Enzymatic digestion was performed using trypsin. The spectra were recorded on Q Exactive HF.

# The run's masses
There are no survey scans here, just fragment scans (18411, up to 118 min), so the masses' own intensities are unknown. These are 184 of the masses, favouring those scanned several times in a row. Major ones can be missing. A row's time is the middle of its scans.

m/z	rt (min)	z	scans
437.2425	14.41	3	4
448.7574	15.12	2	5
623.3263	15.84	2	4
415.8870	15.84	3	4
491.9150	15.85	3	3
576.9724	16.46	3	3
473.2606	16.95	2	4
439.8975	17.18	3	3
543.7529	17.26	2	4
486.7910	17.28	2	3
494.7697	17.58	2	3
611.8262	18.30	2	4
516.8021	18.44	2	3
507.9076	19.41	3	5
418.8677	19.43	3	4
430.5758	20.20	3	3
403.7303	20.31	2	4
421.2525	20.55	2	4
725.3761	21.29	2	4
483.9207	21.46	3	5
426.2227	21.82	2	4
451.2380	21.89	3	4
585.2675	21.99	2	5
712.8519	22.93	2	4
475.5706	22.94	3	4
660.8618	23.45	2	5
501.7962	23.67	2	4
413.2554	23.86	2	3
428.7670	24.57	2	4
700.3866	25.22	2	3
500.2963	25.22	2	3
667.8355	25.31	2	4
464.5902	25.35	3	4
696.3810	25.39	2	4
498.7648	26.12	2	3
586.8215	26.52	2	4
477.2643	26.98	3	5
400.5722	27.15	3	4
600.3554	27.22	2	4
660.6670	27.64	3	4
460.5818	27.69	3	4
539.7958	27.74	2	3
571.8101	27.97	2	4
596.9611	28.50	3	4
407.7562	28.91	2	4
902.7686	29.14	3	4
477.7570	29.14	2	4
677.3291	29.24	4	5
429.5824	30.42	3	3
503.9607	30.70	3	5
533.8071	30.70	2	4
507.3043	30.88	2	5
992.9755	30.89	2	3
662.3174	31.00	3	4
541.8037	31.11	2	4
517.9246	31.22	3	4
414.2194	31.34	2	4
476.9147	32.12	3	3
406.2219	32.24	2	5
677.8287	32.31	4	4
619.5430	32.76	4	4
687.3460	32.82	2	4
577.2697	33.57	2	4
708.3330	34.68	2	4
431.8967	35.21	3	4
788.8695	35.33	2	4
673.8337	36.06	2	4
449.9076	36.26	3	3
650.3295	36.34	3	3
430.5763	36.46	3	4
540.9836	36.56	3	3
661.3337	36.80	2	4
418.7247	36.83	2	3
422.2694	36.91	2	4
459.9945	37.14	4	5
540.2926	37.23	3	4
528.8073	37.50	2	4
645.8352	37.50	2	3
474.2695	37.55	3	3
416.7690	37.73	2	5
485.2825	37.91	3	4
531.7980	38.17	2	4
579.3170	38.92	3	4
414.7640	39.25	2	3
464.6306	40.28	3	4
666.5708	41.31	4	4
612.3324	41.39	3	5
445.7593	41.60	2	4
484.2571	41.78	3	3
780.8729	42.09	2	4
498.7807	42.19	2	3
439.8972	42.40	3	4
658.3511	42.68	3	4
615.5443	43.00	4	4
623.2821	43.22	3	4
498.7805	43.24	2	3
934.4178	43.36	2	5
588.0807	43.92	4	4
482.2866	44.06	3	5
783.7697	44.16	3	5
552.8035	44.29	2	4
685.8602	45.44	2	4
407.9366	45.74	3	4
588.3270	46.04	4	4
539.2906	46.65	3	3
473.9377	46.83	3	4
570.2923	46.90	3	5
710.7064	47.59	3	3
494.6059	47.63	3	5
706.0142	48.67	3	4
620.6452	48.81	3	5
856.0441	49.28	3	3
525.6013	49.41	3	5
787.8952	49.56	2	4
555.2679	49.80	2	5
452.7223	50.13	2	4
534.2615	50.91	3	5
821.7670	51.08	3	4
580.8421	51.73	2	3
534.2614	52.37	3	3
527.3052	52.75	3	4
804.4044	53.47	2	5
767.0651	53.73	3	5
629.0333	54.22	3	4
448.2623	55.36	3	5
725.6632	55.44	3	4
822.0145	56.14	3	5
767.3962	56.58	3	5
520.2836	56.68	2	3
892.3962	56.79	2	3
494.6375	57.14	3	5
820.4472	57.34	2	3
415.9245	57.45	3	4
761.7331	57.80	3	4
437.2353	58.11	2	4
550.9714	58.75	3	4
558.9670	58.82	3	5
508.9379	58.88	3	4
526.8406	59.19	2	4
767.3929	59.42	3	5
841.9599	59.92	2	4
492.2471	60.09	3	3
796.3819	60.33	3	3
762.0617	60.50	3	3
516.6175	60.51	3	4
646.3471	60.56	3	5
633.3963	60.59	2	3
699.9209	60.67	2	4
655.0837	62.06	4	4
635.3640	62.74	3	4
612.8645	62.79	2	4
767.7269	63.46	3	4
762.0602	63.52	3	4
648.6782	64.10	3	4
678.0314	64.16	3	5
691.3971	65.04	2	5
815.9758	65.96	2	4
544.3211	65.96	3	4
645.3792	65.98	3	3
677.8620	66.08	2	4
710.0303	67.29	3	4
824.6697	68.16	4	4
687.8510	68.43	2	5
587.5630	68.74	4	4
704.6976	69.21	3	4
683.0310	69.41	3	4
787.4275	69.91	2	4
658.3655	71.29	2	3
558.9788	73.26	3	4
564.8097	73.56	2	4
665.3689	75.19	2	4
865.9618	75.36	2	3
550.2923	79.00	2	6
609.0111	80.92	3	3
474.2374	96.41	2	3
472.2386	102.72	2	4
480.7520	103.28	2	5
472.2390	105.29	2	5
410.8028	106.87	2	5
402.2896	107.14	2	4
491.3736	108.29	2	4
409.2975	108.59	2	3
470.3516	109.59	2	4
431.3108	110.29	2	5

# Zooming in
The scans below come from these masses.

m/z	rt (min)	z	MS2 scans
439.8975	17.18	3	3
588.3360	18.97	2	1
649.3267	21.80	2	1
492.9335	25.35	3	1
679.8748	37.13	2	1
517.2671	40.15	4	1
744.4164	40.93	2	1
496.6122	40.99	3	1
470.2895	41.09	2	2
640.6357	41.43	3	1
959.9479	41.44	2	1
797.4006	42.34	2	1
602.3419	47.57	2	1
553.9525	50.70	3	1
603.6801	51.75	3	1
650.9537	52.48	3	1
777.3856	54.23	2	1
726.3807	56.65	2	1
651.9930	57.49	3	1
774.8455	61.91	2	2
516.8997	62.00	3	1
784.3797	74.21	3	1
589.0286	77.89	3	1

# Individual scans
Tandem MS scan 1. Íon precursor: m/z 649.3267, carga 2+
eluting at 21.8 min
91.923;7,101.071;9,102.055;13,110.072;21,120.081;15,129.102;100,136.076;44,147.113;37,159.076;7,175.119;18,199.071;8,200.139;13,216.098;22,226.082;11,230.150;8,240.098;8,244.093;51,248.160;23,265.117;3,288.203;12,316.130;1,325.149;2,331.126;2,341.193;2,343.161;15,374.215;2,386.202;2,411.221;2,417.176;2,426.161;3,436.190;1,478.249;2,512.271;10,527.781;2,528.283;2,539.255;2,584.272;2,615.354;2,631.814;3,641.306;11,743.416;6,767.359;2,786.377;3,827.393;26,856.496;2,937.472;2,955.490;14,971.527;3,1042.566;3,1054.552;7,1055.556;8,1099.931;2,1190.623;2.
Interpreted peaks: 147.113 = y1 +K; 248.160 = y2 +T; 411.221 = y3 +Y; 512.271 = y4 +T; 827.393 = y6 +WE; 955.490 = y7 +K; 478.249 = y7 2+; 1054.552 = y8 +V; 527.781 = y8 2+; 244.093 = b2 +NE; 343.161 = b3 +V; 786.377 = b6 +KWE; 129.102 = y1-H2O; 230.150 = y2-H2O; 937.472 = y7-H2O; 226.082 = b2-H2O; 325.149 = b3-H2O; 216.098 = a2; 265.117 = internal-TY; 316.130 = internal-WE; 417.176 = internal-WET; 102.055 = Imm-E; 136.076 = Imm-Y; 528.283 = y8 2+ M+1; 1055.556 = y8 M+1
First choice: NEVKWETYTK, probability 99%

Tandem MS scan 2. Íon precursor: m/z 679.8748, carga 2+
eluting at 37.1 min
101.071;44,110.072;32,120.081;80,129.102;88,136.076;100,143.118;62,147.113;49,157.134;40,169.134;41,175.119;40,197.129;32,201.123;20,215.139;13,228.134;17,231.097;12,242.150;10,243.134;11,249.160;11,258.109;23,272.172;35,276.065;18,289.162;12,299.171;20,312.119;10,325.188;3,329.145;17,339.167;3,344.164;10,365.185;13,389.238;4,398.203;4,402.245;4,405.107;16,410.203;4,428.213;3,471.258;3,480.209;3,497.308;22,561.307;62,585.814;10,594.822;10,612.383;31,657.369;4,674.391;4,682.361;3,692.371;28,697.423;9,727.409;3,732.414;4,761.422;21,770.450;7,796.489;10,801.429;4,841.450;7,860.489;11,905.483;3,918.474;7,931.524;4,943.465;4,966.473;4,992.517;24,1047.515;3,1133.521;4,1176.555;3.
Interpreted peaks: 147.113 = y1 +K; 365.185 = y3 +M[Oxidation]A; 561.307 = y5 +PV; 674.391 = y6 +I; 761.422 = y7 +S; 860.489 = y8 +V; 931.524 = y9 +A; 594.822 = y11 2+ +QE; 299.171 = b3 +GIQ; 428.213 = b4 +E; 129.102 = y1-H2O; 201.123 = y2-NH3; 497.308 = y5-CH4SO; 657.369 = y6-NH3; 697.423 = y7-CH4SO; 796.489 = y8-CH4SO; 585.814 = y11-H2O 2+; 410.203 = b4-H2O; 143.118 = a2; 329.145 = internal-QEA; 344.164 = internal-PVM[Oxidation]; 101.071 = Imm-Q
First choice: GIQEAVSIPVM[Oxidation]AK, probability 99%

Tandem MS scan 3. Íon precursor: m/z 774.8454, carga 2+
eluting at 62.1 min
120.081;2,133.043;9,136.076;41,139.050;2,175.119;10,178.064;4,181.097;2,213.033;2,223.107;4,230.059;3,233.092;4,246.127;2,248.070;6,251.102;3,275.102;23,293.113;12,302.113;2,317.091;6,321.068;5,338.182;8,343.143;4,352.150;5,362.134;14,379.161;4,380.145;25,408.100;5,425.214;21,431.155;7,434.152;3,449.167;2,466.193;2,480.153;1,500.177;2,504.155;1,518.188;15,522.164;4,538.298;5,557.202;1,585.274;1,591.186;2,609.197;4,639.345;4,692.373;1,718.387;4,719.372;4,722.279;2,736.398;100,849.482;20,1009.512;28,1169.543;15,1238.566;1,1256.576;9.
Interpreted peaks: 175.119 = y1 +R; 338.182 = y2 +Y; 425.214 = y3 +S; 538.298 = y4 +L; 639.345 = y5 +T; 736.398 = y6 +P; 849.482 = y7 +L; 1009.512 = y8 +C[Carbamidomethyl]; 1169.543 = y9 +C[Carbamidomethyl]; 585.274 = y9 2+; 1256.576 = y10 +S; 293.113 = b2 +[Acetyl]-SY; 380.145 = b3 +S; 718.387 = y6-H2O; 719.372 = y6-NH3; 1238.566 = y10-H2O; 275.102 = b2-H2O; 362.134 = b3-H2O; 522.164 = b4-H2O; 352.150 = a3; 223.107 = internal-YS-CO; 230.059 = internal-SC[Carbamidomethyl]-H2O; 233.092 = internal-YS-H2O; 248.070 = internal-SC[Carbamidomethyl]; 251.102 = internal-YS; 321.068 = internal-C[Carbamidomethyl]C[Carbamidomethyl]; 408.100 = internal-SC[Carbamidomethyl]C[Carbamidomethyl]; 434.152 = internal-C[Carbamidomethyl]C[Carbamidomethyl]L; 133.043 = Imm-C(cam); 136.076 = Imm-Y
First choice: [Acetyl]-SYSC[Carbamidomethyl]C[Carbamidomethyl]LPTLSYR, probability 99%

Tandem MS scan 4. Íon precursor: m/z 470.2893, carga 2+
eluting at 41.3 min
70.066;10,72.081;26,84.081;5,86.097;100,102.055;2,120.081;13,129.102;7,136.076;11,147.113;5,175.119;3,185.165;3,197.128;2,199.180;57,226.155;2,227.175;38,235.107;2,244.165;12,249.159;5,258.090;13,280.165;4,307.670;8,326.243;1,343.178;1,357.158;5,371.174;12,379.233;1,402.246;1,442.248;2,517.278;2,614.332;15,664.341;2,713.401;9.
Interpreted peaks: 147.113 = y1 +K; 244.165 = y2 +P; 517.278 = y4 +C[Carbamidomethyl]I; 614.332 = y5 +P; 307.670 = y5 2+; 713.401 = y6 +V; 227.175 = b2 +LI; 326.243 = b3 +V; 129.102 = y1-H2O; 226.155 = y2-H2O; 199.180 = a2; 197.128 = internal-VP; 258.090 = internal-PC[Carbamidomethyl]; 357.158 = internal-VPC[Carbamidomethyl]; 371.174 = internal-PC[Carbamidomethyl]I; 70.066 = Imm-P; 72.081 = Imm-V; 84.081 = Imm-K-NH3; 86.097 = Imm-L/I
First choice: LIVPC[Carbamidomethyl]IPK, probability 98%

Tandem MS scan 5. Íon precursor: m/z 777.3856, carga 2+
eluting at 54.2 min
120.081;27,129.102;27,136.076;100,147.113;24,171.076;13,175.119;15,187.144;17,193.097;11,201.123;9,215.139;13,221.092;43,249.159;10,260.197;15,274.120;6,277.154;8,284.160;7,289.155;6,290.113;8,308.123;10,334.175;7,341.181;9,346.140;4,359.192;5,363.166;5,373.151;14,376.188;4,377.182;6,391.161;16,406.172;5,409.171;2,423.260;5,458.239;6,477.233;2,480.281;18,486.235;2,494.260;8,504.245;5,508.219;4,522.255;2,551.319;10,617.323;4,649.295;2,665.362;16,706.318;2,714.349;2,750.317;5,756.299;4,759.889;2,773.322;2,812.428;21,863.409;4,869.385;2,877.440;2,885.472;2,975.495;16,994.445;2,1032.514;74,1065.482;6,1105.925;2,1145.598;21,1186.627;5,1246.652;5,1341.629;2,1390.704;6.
Interpreted peaks: 147.113 = y1 +K; 260.197 = y2 +L; 423.260 = y3 +Y; 480.281 = y4 +G; 551.319 = y5 +A; 665.362 = y6 +N; 812.428 = y7 +F; 975.495 = y8 +Y; 1032.514 = y9 +G; 1145.598 = y10 +L; 1246.652 = y11 +T; 1390.704 = y13 +GS; 221.092 = b2 +YG; 308.123 = b3 +S; 409.171 = b4 +T; 522.255 = b5 +L; 129.102 = y1-H2O; 290.113 = b3-H2O; 391.161 = b4-H2O; 504.245 = b5-H2O; 193.097 = a2; 494.260 = a5; 187.144 = internal-TL-CO; 215.139 = internal-TL; 249.159 = internal-YL-CO; 277.154 = internal-YL; 334.175 = internal-LGY; 359.192 = internal-GSTL; 406.172 = internal-NAGY; 120.081 = Imm-F; 136.076 = Imm-Y
First choice: YGSTLGYFNAGYLK, probability 99%

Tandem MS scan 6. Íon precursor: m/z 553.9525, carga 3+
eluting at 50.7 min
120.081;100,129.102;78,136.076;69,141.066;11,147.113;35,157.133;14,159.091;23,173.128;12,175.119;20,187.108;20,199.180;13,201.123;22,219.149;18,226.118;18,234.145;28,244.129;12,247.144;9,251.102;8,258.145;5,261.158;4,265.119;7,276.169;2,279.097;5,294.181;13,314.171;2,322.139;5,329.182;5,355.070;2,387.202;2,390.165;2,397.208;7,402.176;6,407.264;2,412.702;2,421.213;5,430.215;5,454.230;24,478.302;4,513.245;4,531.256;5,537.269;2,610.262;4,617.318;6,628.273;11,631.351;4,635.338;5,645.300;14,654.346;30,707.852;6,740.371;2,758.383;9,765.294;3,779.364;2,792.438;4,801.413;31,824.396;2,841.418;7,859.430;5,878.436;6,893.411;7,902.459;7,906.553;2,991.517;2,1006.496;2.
Interpreted peaks: 147.113 = y1 +K; 234.145 = y2 +S; 397.208 = y3 +Y; 454.230 = y4 +G; 654.346 = y6 +VT; 801.413 = y7 +F; 902.459 = y8 +T; 244.129 = b2 +DK; 531.256 = b4 +WT; 645.300 = b5 +N; 758.383 = b6 +L; 859.430 = b7 +T; 1006.496 = b8 +F; 129.102 = y1-H2O; 537.269 = y5-H2O; 226.118 = b2-H2O; 513.245 = b4-H2O; 628.273 = b5-NH3; 740.371 = b6-H2O; 841.418 = b7-H2O; 421.213 = b7-H2O 2+; 173.128 = internal-VT-CO; 201.123 = internal-VT; 219.149 = internal-FV-CO; 247.144 = internal-FV; 251.102 = internal-YS; 258.145 = internal-VTG; 322.139 = internal-TGY; 329.182 = internal-TNL; 402.176 = internal-WTN; 120.081 = Imm-F; 136.076 = Imm-Y; 159.091 = Imm-W
First choice: DKWTNLTFVTGYSK, probability 99%

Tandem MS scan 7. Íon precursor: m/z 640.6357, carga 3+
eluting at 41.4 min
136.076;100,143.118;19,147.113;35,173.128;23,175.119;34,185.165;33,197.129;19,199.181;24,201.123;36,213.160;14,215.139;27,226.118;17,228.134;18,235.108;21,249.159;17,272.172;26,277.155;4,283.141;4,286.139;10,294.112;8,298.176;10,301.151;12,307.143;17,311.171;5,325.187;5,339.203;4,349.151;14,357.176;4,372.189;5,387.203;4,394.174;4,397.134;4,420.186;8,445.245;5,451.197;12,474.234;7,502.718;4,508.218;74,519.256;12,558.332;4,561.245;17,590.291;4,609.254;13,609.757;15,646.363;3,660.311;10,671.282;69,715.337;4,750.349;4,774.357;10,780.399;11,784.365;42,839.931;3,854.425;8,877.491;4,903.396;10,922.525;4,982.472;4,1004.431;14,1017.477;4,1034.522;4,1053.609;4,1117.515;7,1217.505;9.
Interpreted peaks: 147.113 = y1 +K; 307.143 = y2 +C[Carbamidomethyl]; 394.174 = y3 +S; 451.197 = y4 +G; 508.218 = y5 +G; 671.282 = y6 +Y; 784.365 = y7 +L; 750.349 = y14 2+; 349.151 = b3 +YGQ; 420.186 = b4 +A; 519.256 = b5 +V; 590.291 = b6 +A; 1004.431 = b10-H2O; 1117.515 = b11-H2O; 197.129 = internal-TI-H2O; 215.139 = internal-TI; 249.159 = internal-LY-CO; 277.155 = internal-LY; 286.139 = internal-VAD; 357.176 = internal-AVAD; 136.076 = Imm-Y
First choice: YGQAVADDTTILYGGSC[Carbamidomethyl]K selected as M+1, probability 99%

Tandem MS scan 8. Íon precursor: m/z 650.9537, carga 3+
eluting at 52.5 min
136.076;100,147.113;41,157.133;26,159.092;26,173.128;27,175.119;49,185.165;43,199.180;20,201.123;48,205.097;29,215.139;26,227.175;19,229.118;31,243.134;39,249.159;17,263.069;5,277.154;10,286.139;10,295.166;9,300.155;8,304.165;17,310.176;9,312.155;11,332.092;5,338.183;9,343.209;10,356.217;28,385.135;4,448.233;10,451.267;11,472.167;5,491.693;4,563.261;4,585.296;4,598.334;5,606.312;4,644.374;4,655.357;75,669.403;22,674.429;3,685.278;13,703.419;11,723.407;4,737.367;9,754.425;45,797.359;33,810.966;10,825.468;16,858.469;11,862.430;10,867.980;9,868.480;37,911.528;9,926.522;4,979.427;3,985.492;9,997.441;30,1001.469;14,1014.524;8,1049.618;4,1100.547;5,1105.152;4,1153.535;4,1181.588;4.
Interpreted peaks: 175.119 = y1 +R; 338.183 = y2 +Y; 451.267 = y3 +L; 598.334 = y4 +F; 655.357 = y5 +G; 754.425 = y6 +V; 825.468 = y7 +A; 985.492 = y8 +C[Carbamidomethyl]; 385.135 = b4-H2O; 472.167 = b5-H2O; 685.278 = b7-H2O; 304.165 = internal-VGF; 136.076 = Imm-Y
First choice: EASDSNVDM[Oxidation]C[Carbamidomethyl]AVGFLYR selected as M+1, probability 99%

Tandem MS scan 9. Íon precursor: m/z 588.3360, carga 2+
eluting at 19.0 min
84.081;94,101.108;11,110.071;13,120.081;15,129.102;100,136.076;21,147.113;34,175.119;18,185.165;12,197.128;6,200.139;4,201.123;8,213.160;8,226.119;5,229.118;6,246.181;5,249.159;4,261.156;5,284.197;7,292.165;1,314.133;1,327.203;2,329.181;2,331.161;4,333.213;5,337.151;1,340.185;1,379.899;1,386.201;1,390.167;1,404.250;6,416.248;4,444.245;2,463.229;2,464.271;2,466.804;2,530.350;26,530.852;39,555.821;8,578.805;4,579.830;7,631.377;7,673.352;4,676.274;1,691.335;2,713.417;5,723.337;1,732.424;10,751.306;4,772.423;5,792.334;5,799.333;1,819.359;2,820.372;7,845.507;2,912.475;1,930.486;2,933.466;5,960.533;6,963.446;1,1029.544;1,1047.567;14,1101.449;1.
Interpreted peaks: 147.113 = y1 +K; 246.181 = y2 +V; 333.213 = y3 +S; 404.250 = y4 +A; 631.377 = y7 +GAV; 732.424 = y8 +T; 845.507 = y9 +L; 960.533 = y10 +D; 1047.567 = y11 +S; 331.161 = b3 +KSD; 444.245 = b4 +L; 673.352 = b7 +TGA; 772.423 = b8 +V; 930.486 = b10 +AS; 129.102 = y1-H2O; 314.133 = b3-NH3; 912.475 = b10-H2O; 101.108 = a1; 416.248 = a4; 329.181 = internal-TGAV; 84.081 = Imm-K-NH3
First choice: KSDLTGAVASVK, probability 99%

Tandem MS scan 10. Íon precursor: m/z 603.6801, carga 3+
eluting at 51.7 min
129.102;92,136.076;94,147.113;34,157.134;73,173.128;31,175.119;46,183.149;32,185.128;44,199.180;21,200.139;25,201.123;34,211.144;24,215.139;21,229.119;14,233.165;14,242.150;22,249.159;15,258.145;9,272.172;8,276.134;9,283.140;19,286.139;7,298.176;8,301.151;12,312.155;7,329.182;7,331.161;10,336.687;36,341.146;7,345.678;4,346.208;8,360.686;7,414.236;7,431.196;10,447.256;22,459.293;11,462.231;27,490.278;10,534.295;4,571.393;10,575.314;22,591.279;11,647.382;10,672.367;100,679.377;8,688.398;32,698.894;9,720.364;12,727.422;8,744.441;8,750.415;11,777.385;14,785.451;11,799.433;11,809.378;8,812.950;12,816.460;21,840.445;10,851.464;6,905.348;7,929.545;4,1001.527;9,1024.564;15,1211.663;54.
Interpreted peaks: 175.119 = y1 +R; 462.231 = y4 +SAE; 575.314 = y5 +L; 672.367 = y6 +P; 336.687 = y6 2+; 785.451 = y7 +L; 1001.527 = y9 +SE; 1211.663 = y11 +PL; 698.894 = y13 2+ +GK; 812.950 = y15 2+ +ID; 185.128 = b2 +AL; 1024.564 = b10; 157.134 = a2; 286.139 = internal-IDG; 298.176 = internal-PLS; 301.151 = internal-DGK; 414.236 = internal-IDGK
First choice: ALIDGKPLSELPLSAER, probability 90%

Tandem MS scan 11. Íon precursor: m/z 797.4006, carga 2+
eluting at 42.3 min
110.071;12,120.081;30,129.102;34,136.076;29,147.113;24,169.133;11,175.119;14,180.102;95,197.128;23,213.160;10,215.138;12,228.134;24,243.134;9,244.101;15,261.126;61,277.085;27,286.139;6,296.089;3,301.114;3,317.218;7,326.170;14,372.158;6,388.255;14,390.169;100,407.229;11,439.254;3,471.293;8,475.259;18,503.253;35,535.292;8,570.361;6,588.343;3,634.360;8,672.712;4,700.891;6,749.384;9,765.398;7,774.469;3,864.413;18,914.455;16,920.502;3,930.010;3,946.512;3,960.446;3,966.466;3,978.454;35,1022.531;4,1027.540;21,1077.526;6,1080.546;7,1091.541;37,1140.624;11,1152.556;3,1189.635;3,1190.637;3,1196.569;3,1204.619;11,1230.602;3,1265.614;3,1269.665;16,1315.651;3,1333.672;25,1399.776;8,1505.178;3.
Interpreted peaks: 147.113 = y1 +K; 317.218 = y3 +AV; 388.255 = y4 +A; 535.292 = y5 +M[Oxidation]; 634.360 = y6 +V; 749.384 = y7 +D; 864.413 = y8 +D; 978.454 = y9 +N; 1091.541 = y10 +L; 1204.619 = y11 +L; 1333.672 = y12 +E; 261.126 = b2 +IM[Oxidation]; 390.169 = b3 +E; 503.253 = b4 +L; 129.102 = y1-H2O; 471.293 = y5-CH4SO; 570.361 = y6-CH4SO; 914.455 = y9-CH4SO; 1027.540 = y10-CH4SO; 1140.624 = y11-CH4SO; 1269.665 = y12-CH4SO; 1315.651 = y12-H2O; 197.128 = b2-CH4SO; 326.170 = b3-CH4SO; 372.158 = b3-H2O; 439.254 = b4-CH4SO; 475.259 = a4; 765.398 = prec-CH4SO 2+; 215.138 = internal-EL-CO; 228.134 = internal-LN; 243.134 = internal-EL; 277.085 = internal-M[Oxidation]E
First choice: IM[Oxidation]ELLNDDVM[Oxidation]AAVK, probability 99%

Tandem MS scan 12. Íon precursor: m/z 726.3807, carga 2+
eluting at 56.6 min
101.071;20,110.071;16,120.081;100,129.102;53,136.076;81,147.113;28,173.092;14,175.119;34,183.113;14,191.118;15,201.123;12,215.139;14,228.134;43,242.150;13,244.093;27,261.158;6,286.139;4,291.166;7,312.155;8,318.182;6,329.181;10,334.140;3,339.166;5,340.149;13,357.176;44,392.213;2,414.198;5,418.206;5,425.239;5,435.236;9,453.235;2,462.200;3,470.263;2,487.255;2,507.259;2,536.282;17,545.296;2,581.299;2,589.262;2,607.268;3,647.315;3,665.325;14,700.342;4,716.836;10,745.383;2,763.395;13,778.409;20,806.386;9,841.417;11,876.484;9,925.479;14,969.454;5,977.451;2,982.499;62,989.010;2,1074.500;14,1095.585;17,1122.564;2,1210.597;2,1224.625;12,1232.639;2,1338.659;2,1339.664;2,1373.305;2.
Interpreted peaks: 175.119 = y1 +R; 435.236 = y3 +PY; 536.282 = y4 +T; 665.325 = y5 +Q[Deamidated]; 778.409 = y6 +I; 925.479 = y7 +F; 982.499 = y8 +G; 1095.585 = y9 +L; 1224.625 = y10 +E; 1338.659 = y11 +N; 228.134 = b2 +IN; 357.176 = b3 +E; 470.263 = b4 +L; 418.206 = y3-NH3; 647.315 = y5-H2O; 339.166 = b3-H2O; 340.149 = b3-NH3; 453.235 = b4-NH3; 329.181 = a3; 244.093 = internal-NE; 261.158 = internal-FI; 318.182 = internal-LGF; 414.198 = internal-NELG; 120.081 = Imm-F; 136.076 = Imm-Y; 1339.664 = y11 M+1
First choice: INELGFIQ[Deamidated]TPYR, probability 99%

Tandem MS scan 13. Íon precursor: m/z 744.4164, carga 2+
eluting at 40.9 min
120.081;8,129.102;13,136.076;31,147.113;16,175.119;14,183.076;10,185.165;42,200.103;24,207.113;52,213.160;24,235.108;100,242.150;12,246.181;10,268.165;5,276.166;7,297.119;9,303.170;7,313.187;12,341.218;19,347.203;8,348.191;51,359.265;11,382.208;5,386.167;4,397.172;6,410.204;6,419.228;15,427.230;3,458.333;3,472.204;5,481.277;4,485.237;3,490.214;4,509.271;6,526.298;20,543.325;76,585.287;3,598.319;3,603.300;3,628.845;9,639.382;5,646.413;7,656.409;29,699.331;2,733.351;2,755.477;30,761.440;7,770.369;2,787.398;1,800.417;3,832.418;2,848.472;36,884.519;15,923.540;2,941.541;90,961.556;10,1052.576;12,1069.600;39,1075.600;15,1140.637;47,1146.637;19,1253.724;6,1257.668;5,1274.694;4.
Interpreted peaks: 175.119 = y1 +R; 276.166 = y2 +T; 347.203 = y3 +A; 543.325 = y5 +PV; 656.409 = y6 +I; 755.477 = y7 +V; 884.519 = y8 +E; 941.541 = y9 +G; 1069.600 = y10 +Q; 1140.637 = y11 +A; 1253.724 = y12 +I; 235.108 = b2 +AY; 348.191 = b3 +I; 419.228 = b4 +A; 733.351 = b7 +QGE; 832.418 = b8 +V; 526.298 = y5-NH3; 639.382 = y6-NH3; 1052.576 = y10-NH3; 207.113 = a2; 200.103 = internal-AQ; 268.165 = internal-PVA; 313.187 = internal-IAQ; 386.167 = internal-AQGE; 136.076 = Imm-Y
First choice: AYIAQGEVIPVATR, probability 99%
Probably co-isolated: VLQANISDTSVIVK (2+, m/z 743.93): 147.113 = y1; 213.160 = b2; 246.181 = y2; 341.218 = b3; 359.265 = y3; 458.333 = y4; 646.413 = y6; 761.440 = y7; 848.472 = y8; 961.556 = y9; 1075.600 = y10; 1146.637 = y11; 1274.694 = y12

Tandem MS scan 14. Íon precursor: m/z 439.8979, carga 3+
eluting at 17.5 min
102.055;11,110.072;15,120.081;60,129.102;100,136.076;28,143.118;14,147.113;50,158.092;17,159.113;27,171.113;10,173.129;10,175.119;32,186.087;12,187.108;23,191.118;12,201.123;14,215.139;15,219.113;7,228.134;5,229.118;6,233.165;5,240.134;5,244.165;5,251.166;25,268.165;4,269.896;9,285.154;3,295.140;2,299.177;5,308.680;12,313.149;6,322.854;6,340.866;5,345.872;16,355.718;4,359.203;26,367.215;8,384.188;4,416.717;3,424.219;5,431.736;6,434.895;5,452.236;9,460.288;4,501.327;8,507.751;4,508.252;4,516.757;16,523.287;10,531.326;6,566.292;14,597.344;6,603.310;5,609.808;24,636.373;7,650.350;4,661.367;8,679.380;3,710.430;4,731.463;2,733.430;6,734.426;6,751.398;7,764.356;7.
Interpreted peaks: 175.119 = y1 +R; 501.327 = y4 +GLR; 251.166 = y4 2+; 308.680 = y5 2+ +N[Deamidated]; 359.203 = y6 2+ +T; 416.717 = y7 2+ +D; 452.236 = y8 2+ +A; 516.757 = y9 2+ +E; 566.292 = y10 2+ +V; 609.808 = y11 2+ +S; 187.108 = b2 +VS; 158.092 = y1-NH3; 507.751 = y9-H2O 2+; 268.165 = b3-H2O; 159.113 = a2; 102.055 = Imm-E; 508.252 = y9-H2O 2+ M+1
First choice: VSVEADTN[Deamidated]GLRR, probability 99%

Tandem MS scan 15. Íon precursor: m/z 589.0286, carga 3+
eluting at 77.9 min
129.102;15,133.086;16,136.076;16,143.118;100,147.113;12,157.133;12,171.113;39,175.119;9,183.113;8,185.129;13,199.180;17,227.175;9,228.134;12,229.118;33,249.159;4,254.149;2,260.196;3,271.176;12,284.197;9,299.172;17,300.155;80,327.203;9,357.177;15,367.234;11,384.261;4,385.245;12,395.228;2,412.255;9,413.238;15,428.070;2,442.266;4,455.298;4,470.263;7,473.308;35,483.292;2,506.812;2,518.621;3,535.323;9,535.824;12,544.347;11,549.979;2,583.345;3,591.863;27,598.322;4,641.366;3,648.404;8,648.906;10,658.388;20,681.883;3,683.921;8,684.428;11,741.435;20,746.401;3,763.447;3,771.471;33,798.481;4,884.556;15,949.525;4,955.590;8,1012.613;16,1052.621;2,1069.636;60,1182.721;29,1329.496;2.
Interpreted peaks: 147.113 = y1 +K; 473.308 = y4 +PTK; 544.347 = y5 +A; 658.388 = y6 +N; 771.471 = y7 +L; 884.556 = y8 +I; 955.590 = y9 +A; 1012.613 = y10 +G; 506.812 = y10 2+; 1069.636 = y11 +G; 535.323 = y11 2+; 1182.721 = y12 +L; 591.863 = y12 2+; 648.404 = y13 2+ +I; 683.921 = y14 2+ +A; 741.435 = y15 2+ +D; 171.113 = b2 +GI; 284.197 = b3 +I; 470.263 = b5 +DA; 583.345 = b6 +I; 129.102 = y1-H2O; 455.298 = y4-H2O; 641.366 = y6-NH3; 143.118 = a2; 442.266 = a5; 157.133 = internal-AI-CO; 185.129 = internal-AI; 199.180 = internal-II-CO; 227.175 = internal-II; 228.134 = internal-LN; 229.118 = internal-ID; 299.172 = internal-LNA; 300.155 = internal-IDA; 327.203 = internal-PTK; 412.255 = internal-AILN; 413.238 = internal-IIDA; 535.824 = y11 2+ M+1; 648.906 = y13 2+ M+1; 684.428 = y14 2+ M+1
First choice: GIIDAILGGAILNAPTKK, probability 90%

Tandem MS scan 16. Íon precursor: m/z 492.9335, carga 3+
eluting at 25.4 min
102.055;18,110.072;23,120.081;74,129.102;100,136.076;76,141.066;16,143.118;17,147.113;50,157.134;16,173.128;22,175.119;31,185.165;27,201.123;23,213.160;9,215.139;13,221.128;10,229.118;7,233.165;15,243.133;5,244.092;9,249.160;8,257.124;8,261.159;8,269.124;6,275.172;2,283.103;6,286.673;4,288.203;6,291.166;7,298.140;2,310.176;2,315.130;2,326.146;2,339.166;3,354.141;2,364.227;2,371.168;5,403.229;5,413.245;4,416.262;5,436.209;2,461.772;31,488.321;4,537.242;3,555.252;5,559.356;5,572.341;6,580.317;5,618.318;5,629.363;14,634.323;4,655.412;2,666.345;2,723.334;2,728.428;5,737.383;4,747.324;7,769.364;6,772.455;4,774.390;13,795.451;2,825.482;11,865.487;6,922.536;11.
Interpreted peaks: 147.113 = y1 +K; 291.166 = y3 +GS; 572.341 = y6 +PAL; 286.673 = y6 2+; 629.363 = y7 +G; 728.428 = y8 +V; 825.482 = y9 +P; 413.245 = y9 2+; 922.536 = y10 +P; 461.772 = y10 2+; 257.124 = b4; 371.168 = b5 +N; 555.252 = b7 +PS; 129.102 = y1-H2O; 354.141 = b5-NH3; 537.242 = b7-H2O
First choice: GGAANPSPPVGPALGSK, probability 99%

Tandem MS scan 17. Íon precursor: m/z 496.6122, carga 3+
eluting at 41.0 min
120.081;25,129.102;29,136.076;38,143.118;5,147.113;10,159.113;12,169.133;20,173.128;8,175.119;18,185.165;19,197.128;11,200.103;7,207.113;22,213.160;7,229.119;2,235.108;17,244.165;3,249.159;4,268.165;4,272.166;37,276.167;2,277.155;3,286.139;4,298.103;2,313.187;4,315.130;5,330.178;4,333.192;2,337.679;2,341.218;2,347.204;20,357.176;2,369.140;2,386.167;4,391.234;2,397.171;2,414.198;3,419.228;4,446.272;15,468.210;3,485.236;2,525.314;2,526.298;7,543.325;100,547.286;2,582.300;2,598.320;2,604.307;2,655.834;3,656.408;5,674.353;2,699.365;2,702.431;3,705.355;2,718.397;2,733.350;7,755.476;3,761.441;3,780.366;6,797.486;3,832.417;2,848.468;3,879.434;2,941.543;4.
The same neutral mass as scan 13, at another charge and at about the same time. Shared peaks include scan 13's b8, y1, y2, y3, y5, y6, y7 and y9.
Interpreted peaks: 175.119 = y1 +R; 276.167 = y2 +T; 347.204 = y3 +A; 446.272 = y4 +V; 543.325 = y5 +P; 272.166 = y5 2+; 656.408 = y6 +I; 755.476 = y7 +V; 941.543 = y9 +GE; 235.108 = b2 +AY; 419.228 = b4 +IA; 547.286 = b5 +Q; 604.307 = b6 +G; 733.350 = b7 +E; 832.417 = b8 +V; 525.314 = y5-H2O; 526.298 = y5-NH3; 330.178 = b3-H2O; 207.113 = a2; 391.234 = a4; 705.355 = a7; 169.133 = internal-PV-CO; 185.165 = internal-VI-CO; 197.128 = internal-PV; 200.103 = internal-AQ; 213.160 = internal-VI; 229.119 = internal-EV; 249.159 = internal-YI-CO; 268.165 = internal-PVA; 277.155 = internal-YI; 286.139 = internal-GEV; 313.187 = internal-IAQ; 315.130 = internal-QGE; 386.167 = internal-AQGE; 414.198 = internal-QGEV; 136.076 = Imm-Y
First choice: AYIAQGEVIPVATR, probability 99%

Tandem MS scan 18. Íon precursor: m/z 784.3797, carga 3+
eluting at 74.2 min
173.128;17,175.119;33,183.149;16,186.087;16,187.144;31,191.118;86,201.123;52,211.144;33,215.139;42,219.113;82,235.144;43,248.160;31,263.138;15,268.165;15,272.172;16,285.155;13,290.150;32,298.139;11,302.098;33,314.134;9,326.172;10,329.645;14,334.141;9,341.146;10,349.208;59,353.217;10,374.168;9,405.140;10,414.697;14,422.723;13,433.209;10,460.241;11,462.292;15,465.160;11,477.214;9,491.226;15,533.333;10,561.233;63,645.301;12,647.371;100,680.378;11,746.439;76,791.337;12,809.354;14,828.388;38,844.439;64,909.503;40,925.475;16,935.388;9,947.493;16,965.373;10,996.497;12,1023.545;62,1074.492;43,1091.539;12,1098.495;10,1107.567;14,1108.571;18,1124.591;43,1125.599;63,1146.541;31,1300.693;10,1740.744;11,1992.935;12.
Interpreted peaks: 248.160 = y2 +TK; 349.208 = y3 +T; 462.292 = y4 +L; 533.333 = y5 +A; 647.371 = y6 +N; 746.439 = y7 +V; 909.503 = y8 +Y; 1023.545 = y9 +N; 1124.591 = y10 +T; 219.113 = b2 +AF; 290.150 = b3 +A; 491.226 = b5 +NS; 1107.567 = y10-NH3; 645.301 = b7-H2O; 809.354 = b8-NH3; 191.118 = a2; 173.128 = internal-VT-CO; 186.087 = internal-AN; 187.144 = internal-LT-CO; 201.123 = internal-VT; 215.139 = internal-LT; 235.144 = internal-YV-CO; 263.138 = internal-YV; 285.155 = internal-VNA; 302.098 = internal-ADD; 374.168 = internal-NSAT; 465.160 = internal-YADD; 1108.571 = y10-NH3 M+1; 1125.599 = y10 M+1
First choice: AFANSATYADDVTNYVNALTTK selected as M+1, probability 99%

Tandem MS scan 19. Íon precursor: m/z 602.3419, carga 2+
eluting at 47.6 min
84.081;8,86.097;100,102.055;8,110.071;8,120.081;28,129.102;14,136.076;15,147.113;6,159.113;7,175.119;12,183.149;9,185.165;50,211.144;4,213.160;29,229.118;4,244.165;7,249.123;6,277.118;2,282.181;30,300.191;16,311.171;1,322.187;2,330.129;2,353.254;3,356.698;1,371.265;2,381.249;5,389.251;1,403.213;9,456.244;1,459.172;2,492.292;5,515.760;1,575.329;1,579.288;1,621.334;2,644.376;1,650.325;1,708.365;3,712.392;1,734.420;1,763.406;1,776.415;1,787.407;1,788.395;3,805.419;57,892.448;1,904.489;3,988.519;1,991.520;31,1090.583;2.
Interpreted peaks: 175.119 = y1 +R; 322.187 = y2 +F; 492.292 = y4 +GL; 621.334 = y5 +E; 311.171 = y5 2+; 708.365 = y6 +S; 805.419 = y7 +P; 403.213 = y7 2+; 904.489 = y8 +V; 991.520 = y9 +S; 1090.583 = y10 +V; 213.160 = b2 +IV; 300.191 = b3 +S; 712.392 = b7; 787.407 = y7-H2O; 788.395 = y7-NH3; 282.181 = b3-H2O; 381.249 = b4-H2O; 185.165 = a2; 86.097 = Imm-L/I; 102.055 = Imm-E; 120.081 = Imm-F
First choice: IVSVPSEGLFR, probability 99%

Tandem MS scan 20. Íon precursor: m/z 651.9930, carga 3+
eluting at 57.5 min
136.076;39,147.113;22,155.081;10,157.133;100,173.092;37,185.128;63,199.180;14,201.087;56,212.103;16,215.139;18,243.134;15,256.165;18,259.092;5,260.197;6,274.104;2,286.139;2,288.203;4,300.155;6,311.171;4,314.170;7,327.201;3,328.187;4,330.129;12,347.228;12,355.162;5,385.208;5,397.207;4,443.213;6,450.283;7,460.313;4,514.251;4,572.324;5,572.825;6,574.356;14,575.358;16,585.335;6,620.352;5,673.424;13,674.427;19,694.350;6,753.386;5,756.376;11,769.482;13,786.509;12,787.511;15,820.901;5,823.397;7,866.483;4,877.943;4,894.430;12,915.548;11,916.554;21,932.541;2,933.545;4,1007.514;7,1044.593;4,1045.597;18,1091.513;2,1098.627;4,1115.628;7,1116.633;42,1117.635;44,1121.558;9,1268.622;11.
Interpreted peaks: 147.113 = y1 +K; 450.283 = y3 +FR; 694.350 = y5 +ED; 823.397 = y6 +E; 894.430 = y7 +A; 1007.514 = y8 +L; 1121.558 = y9 +N; 1268.622 = y10 +F; 756.376 = y13 2+ +GSV; 820.901 = y14 2+ +E; 201.087 = b2 +AE; 314.170 = b3 +L; 443.213 = b4 +E; 173.092 = a2; 274.104 = internal-EGS; 300.155 = internal-LEG; 330.129 = internal-AEE
First choice: AELEGSVFNLAEEDFRK, probability 99%

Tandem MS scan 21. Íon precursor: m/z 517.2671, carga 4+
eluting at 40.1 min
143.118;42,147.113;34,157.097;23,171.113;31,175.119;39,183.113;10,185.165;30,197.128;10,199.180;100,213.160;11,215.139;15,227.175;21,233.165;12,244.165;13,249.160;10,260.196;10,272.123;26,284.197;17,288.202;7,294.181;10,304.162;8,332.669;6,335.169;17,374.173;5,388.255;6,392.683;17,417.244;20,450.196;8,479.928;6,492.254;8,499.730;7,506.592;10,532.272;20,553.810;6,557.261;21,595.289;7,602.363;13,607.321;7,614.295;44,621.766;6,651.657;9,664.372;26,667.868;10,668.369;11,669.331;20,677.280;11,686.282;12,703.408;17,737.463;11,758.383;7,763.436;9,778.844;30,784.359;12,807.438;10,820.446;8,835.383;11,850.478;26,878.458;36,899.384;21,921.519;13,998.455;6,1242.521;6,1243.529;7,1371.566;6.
Interpreted peaks: 175.119 = y1 +R; 304.162 = y2 +E; 417.244 = y3 +L; 532.272 = y4 +D; 669.331 = y5 +H; 335.169 = y5 2+; 784.359 = y6 +D; 392.683 = y6 2+; 899.384 = y7 +D; 450.196 = y7 2+; 998.455 = y8 +V; 499.730 = y8 2+; 1242.521 = y10 +DE; 621.766 = y10 2+; 1371.566 = y11 +E; 686.282 = y11 2+; 778.844 = y13 2+ +GK; 835.383 = y14 2+ +L; 557.261 = y14 3+; 651.657 = y17 3+ +IGL; 227.175 = b2 +LI; 284.197 = b3 +G; 677.280 = y11-H2O 2+; 199.180 = a2; 143.118 = internal-IG-CO; 171.113 = internal-IG; 1243.529 = y10 M+1
First choice: LIGLLGKEDEVDDHDLER, probability 99%

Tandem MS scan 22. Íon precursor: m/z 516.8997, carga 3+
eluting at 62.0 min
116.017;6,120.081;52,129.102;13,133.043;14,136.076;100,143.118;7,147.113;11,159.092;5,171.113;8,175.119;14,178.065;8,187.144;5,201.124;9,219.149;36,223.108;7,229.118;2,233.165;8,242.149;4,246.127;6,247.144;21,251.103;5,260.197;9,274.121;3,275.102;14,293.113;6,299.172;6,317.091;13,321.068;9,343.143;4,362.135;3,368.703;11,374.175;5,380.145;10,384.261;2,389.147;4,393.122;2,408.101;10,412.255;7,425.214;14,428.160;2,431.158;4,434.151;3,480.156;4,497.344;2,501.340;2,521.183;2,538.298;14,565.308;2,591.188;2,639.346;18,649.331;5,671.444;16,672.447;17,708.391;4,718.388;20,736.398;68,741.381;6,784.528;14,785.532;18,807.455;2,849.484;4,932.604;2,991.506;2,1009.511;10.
Same neutral mass as scan 3, at another charge and at about the same time. Shared peaks include that scan's b3, y1, y3, y4, y5, y6, y7 and y8.
Interpreted peaks: 175.119 = y1 +R; 425.214 = y3 +SY; 538.298 = y4 +L; 639.346 = y5 +T; 736.398 = y6 +P; 368.703 = y6 2+; 849.484 = y7 +L; 1009.511 = y8 +C[Carbamidomethyl]; 293.113 = b2 +[Acetyl]-SY; 380.145 = b3 +S; 718.388 = y6-H2O; 991.506 = y8-H2O; 275.102 = b2-H2O; 362.135 = b3-H2O; 201.124 = internal-LS; 223.108 = internal-YS-CO; 246.127 = internal-C[Carbamidomethyl]L-CO; 251.103 = internal-YS; 274.121 = internal-C[Carbamidomethyl]L; 321.068 = internal-C[Carbamidomethyl]C[Carbamidomethyl]; 408.101 = internal-SC[Carbamidomethyl]C[Carbamidomethyl]; 434.151 = internal-C[Carbamidomethyl]C[Carbamidomethyl]L; 521.183 = internal-SC[Carbamidomethyl]C[Carbamidomethyl]L; 133.043 = Imm-C(cam); 136.076 = Imm-Y
First choice: [Acetyl]-SYSC[Carbamidomethyl]C[Carbamidomethyl]LPTLSYR, probability 99%

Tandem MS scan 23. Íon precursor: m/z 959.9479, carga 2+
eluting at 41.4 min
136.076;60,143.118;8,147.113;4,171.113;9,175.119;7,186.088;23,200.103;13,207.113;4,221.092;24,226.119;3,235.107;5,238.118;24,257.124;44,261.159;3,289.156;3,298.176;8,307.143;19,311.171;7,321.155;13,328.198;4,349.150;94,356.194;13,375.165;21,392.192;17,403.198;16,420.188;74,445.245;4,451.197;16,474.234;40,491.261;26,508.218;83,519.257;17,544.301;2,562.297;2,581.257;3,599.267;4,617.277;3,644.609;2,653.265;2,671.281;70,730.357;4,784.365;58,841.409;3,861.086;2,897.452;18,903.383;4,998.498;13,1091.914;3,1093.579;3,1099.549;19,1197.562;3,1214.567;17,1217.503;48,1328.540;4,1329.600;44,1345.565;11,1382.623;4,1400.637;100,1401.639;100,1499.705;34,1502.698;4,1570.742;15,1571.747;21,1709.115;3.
Interpreted peaks: 147.113 = y1 +K; 307.143 = y2 +C[Carbamidomethyl]; 451.197 = y4 +GS; 508.218 = y5 +G; 671.281 = y6 +Y; 784.365 = y7 +L; 897.452 = y8 +I; 998.498 = y9 +T; 1099.549 = y10 +T; 1214.567 = y11 +D; 1329.600 = y12 +D; 1400.637 = y13 +A; 1499.705 = y14 +V; 1570.742 = y15 +A; 221.092 = b2 +YG; 349.150 = b3 +Q; 420.188 = b4 +A; 519.257 = b5 +V; 653.265 = y6-H2O; 1382.623 = y13-H2O; 903.383 = b9-H2O; 321.155 = a3; 392.192 = a4; 491.261 = a5; 143.118 = internal-AV-CO; 171.113 = internal-AV; 186.088 = internal-GQ; 200.103 = internal-QA; 257.124 = internal-GQA; 356.194 = internal-GQAV; 136.076 = Imm-Y; 1401.639 = y13 M+1; 1571.747 = y15 M+1
First choice: YGQAVADDTTILYGGSC[Carbamidomethyl]K, probability 99%

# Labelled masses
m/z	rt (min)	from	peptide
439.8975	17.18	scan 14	VSVEADTN[Deamidated]GLRR
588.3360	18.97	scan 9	KSDLTGAVASVK
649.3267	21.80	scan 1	NEVKWETYTK
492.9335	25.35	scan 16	GGAANPSPPVGPALGSK
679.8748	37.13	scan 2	GIQEAVSIPVM[Oxidation]AK
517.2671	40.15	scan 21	LIGLLGKEDEVDDHDLER
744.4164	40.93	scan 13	AYIAQGEVIPVATR
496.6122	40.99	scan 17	AYIAQGEVIPVATR
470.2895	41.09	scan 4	LIVPC[Carbamidomethyl]IPK
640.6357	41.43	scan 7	YGQAVADDTTILYGGSC[Carbamidomethyl]K selected as M+1
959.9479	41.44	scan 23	YGQAVADDTTILYGGSC[Carbamidomethyl]K
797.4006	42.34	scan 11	IM[Oxidation]ELLNDDVM[Oxidation]AAVK
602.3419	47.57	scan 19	IVSVPSEGLFR
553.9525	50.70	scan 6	DKWTNLTFVTGYSK
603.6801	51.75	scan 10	ALIDGKPLSELPLSAER
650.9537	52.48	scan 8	EASDSNVDM[Oxidation]C[Carbamidomethyl]AVGFLYR selected as M+1
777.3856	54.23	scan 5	YGSTLGYFNAGYLK
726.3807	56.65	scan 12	INELGFIQ[Deamidated]TPYR
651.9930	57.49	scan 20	AELEGSVFNLAEEDFRK
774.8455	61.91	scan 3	[Acetyl]-SYSC[Carbamidomethyl]C[Carbamidomethyl]LPTLSYR
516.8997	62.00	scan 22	[Acetyl]-SYSC[Carbamidomethyl]C[Carbamidomethyl]LPTLSYR
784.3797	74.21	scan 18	AFANSATYADDVTNYVNALTTK selected as M+1
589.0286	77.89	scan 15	GIIDAILGGAILNAPTKK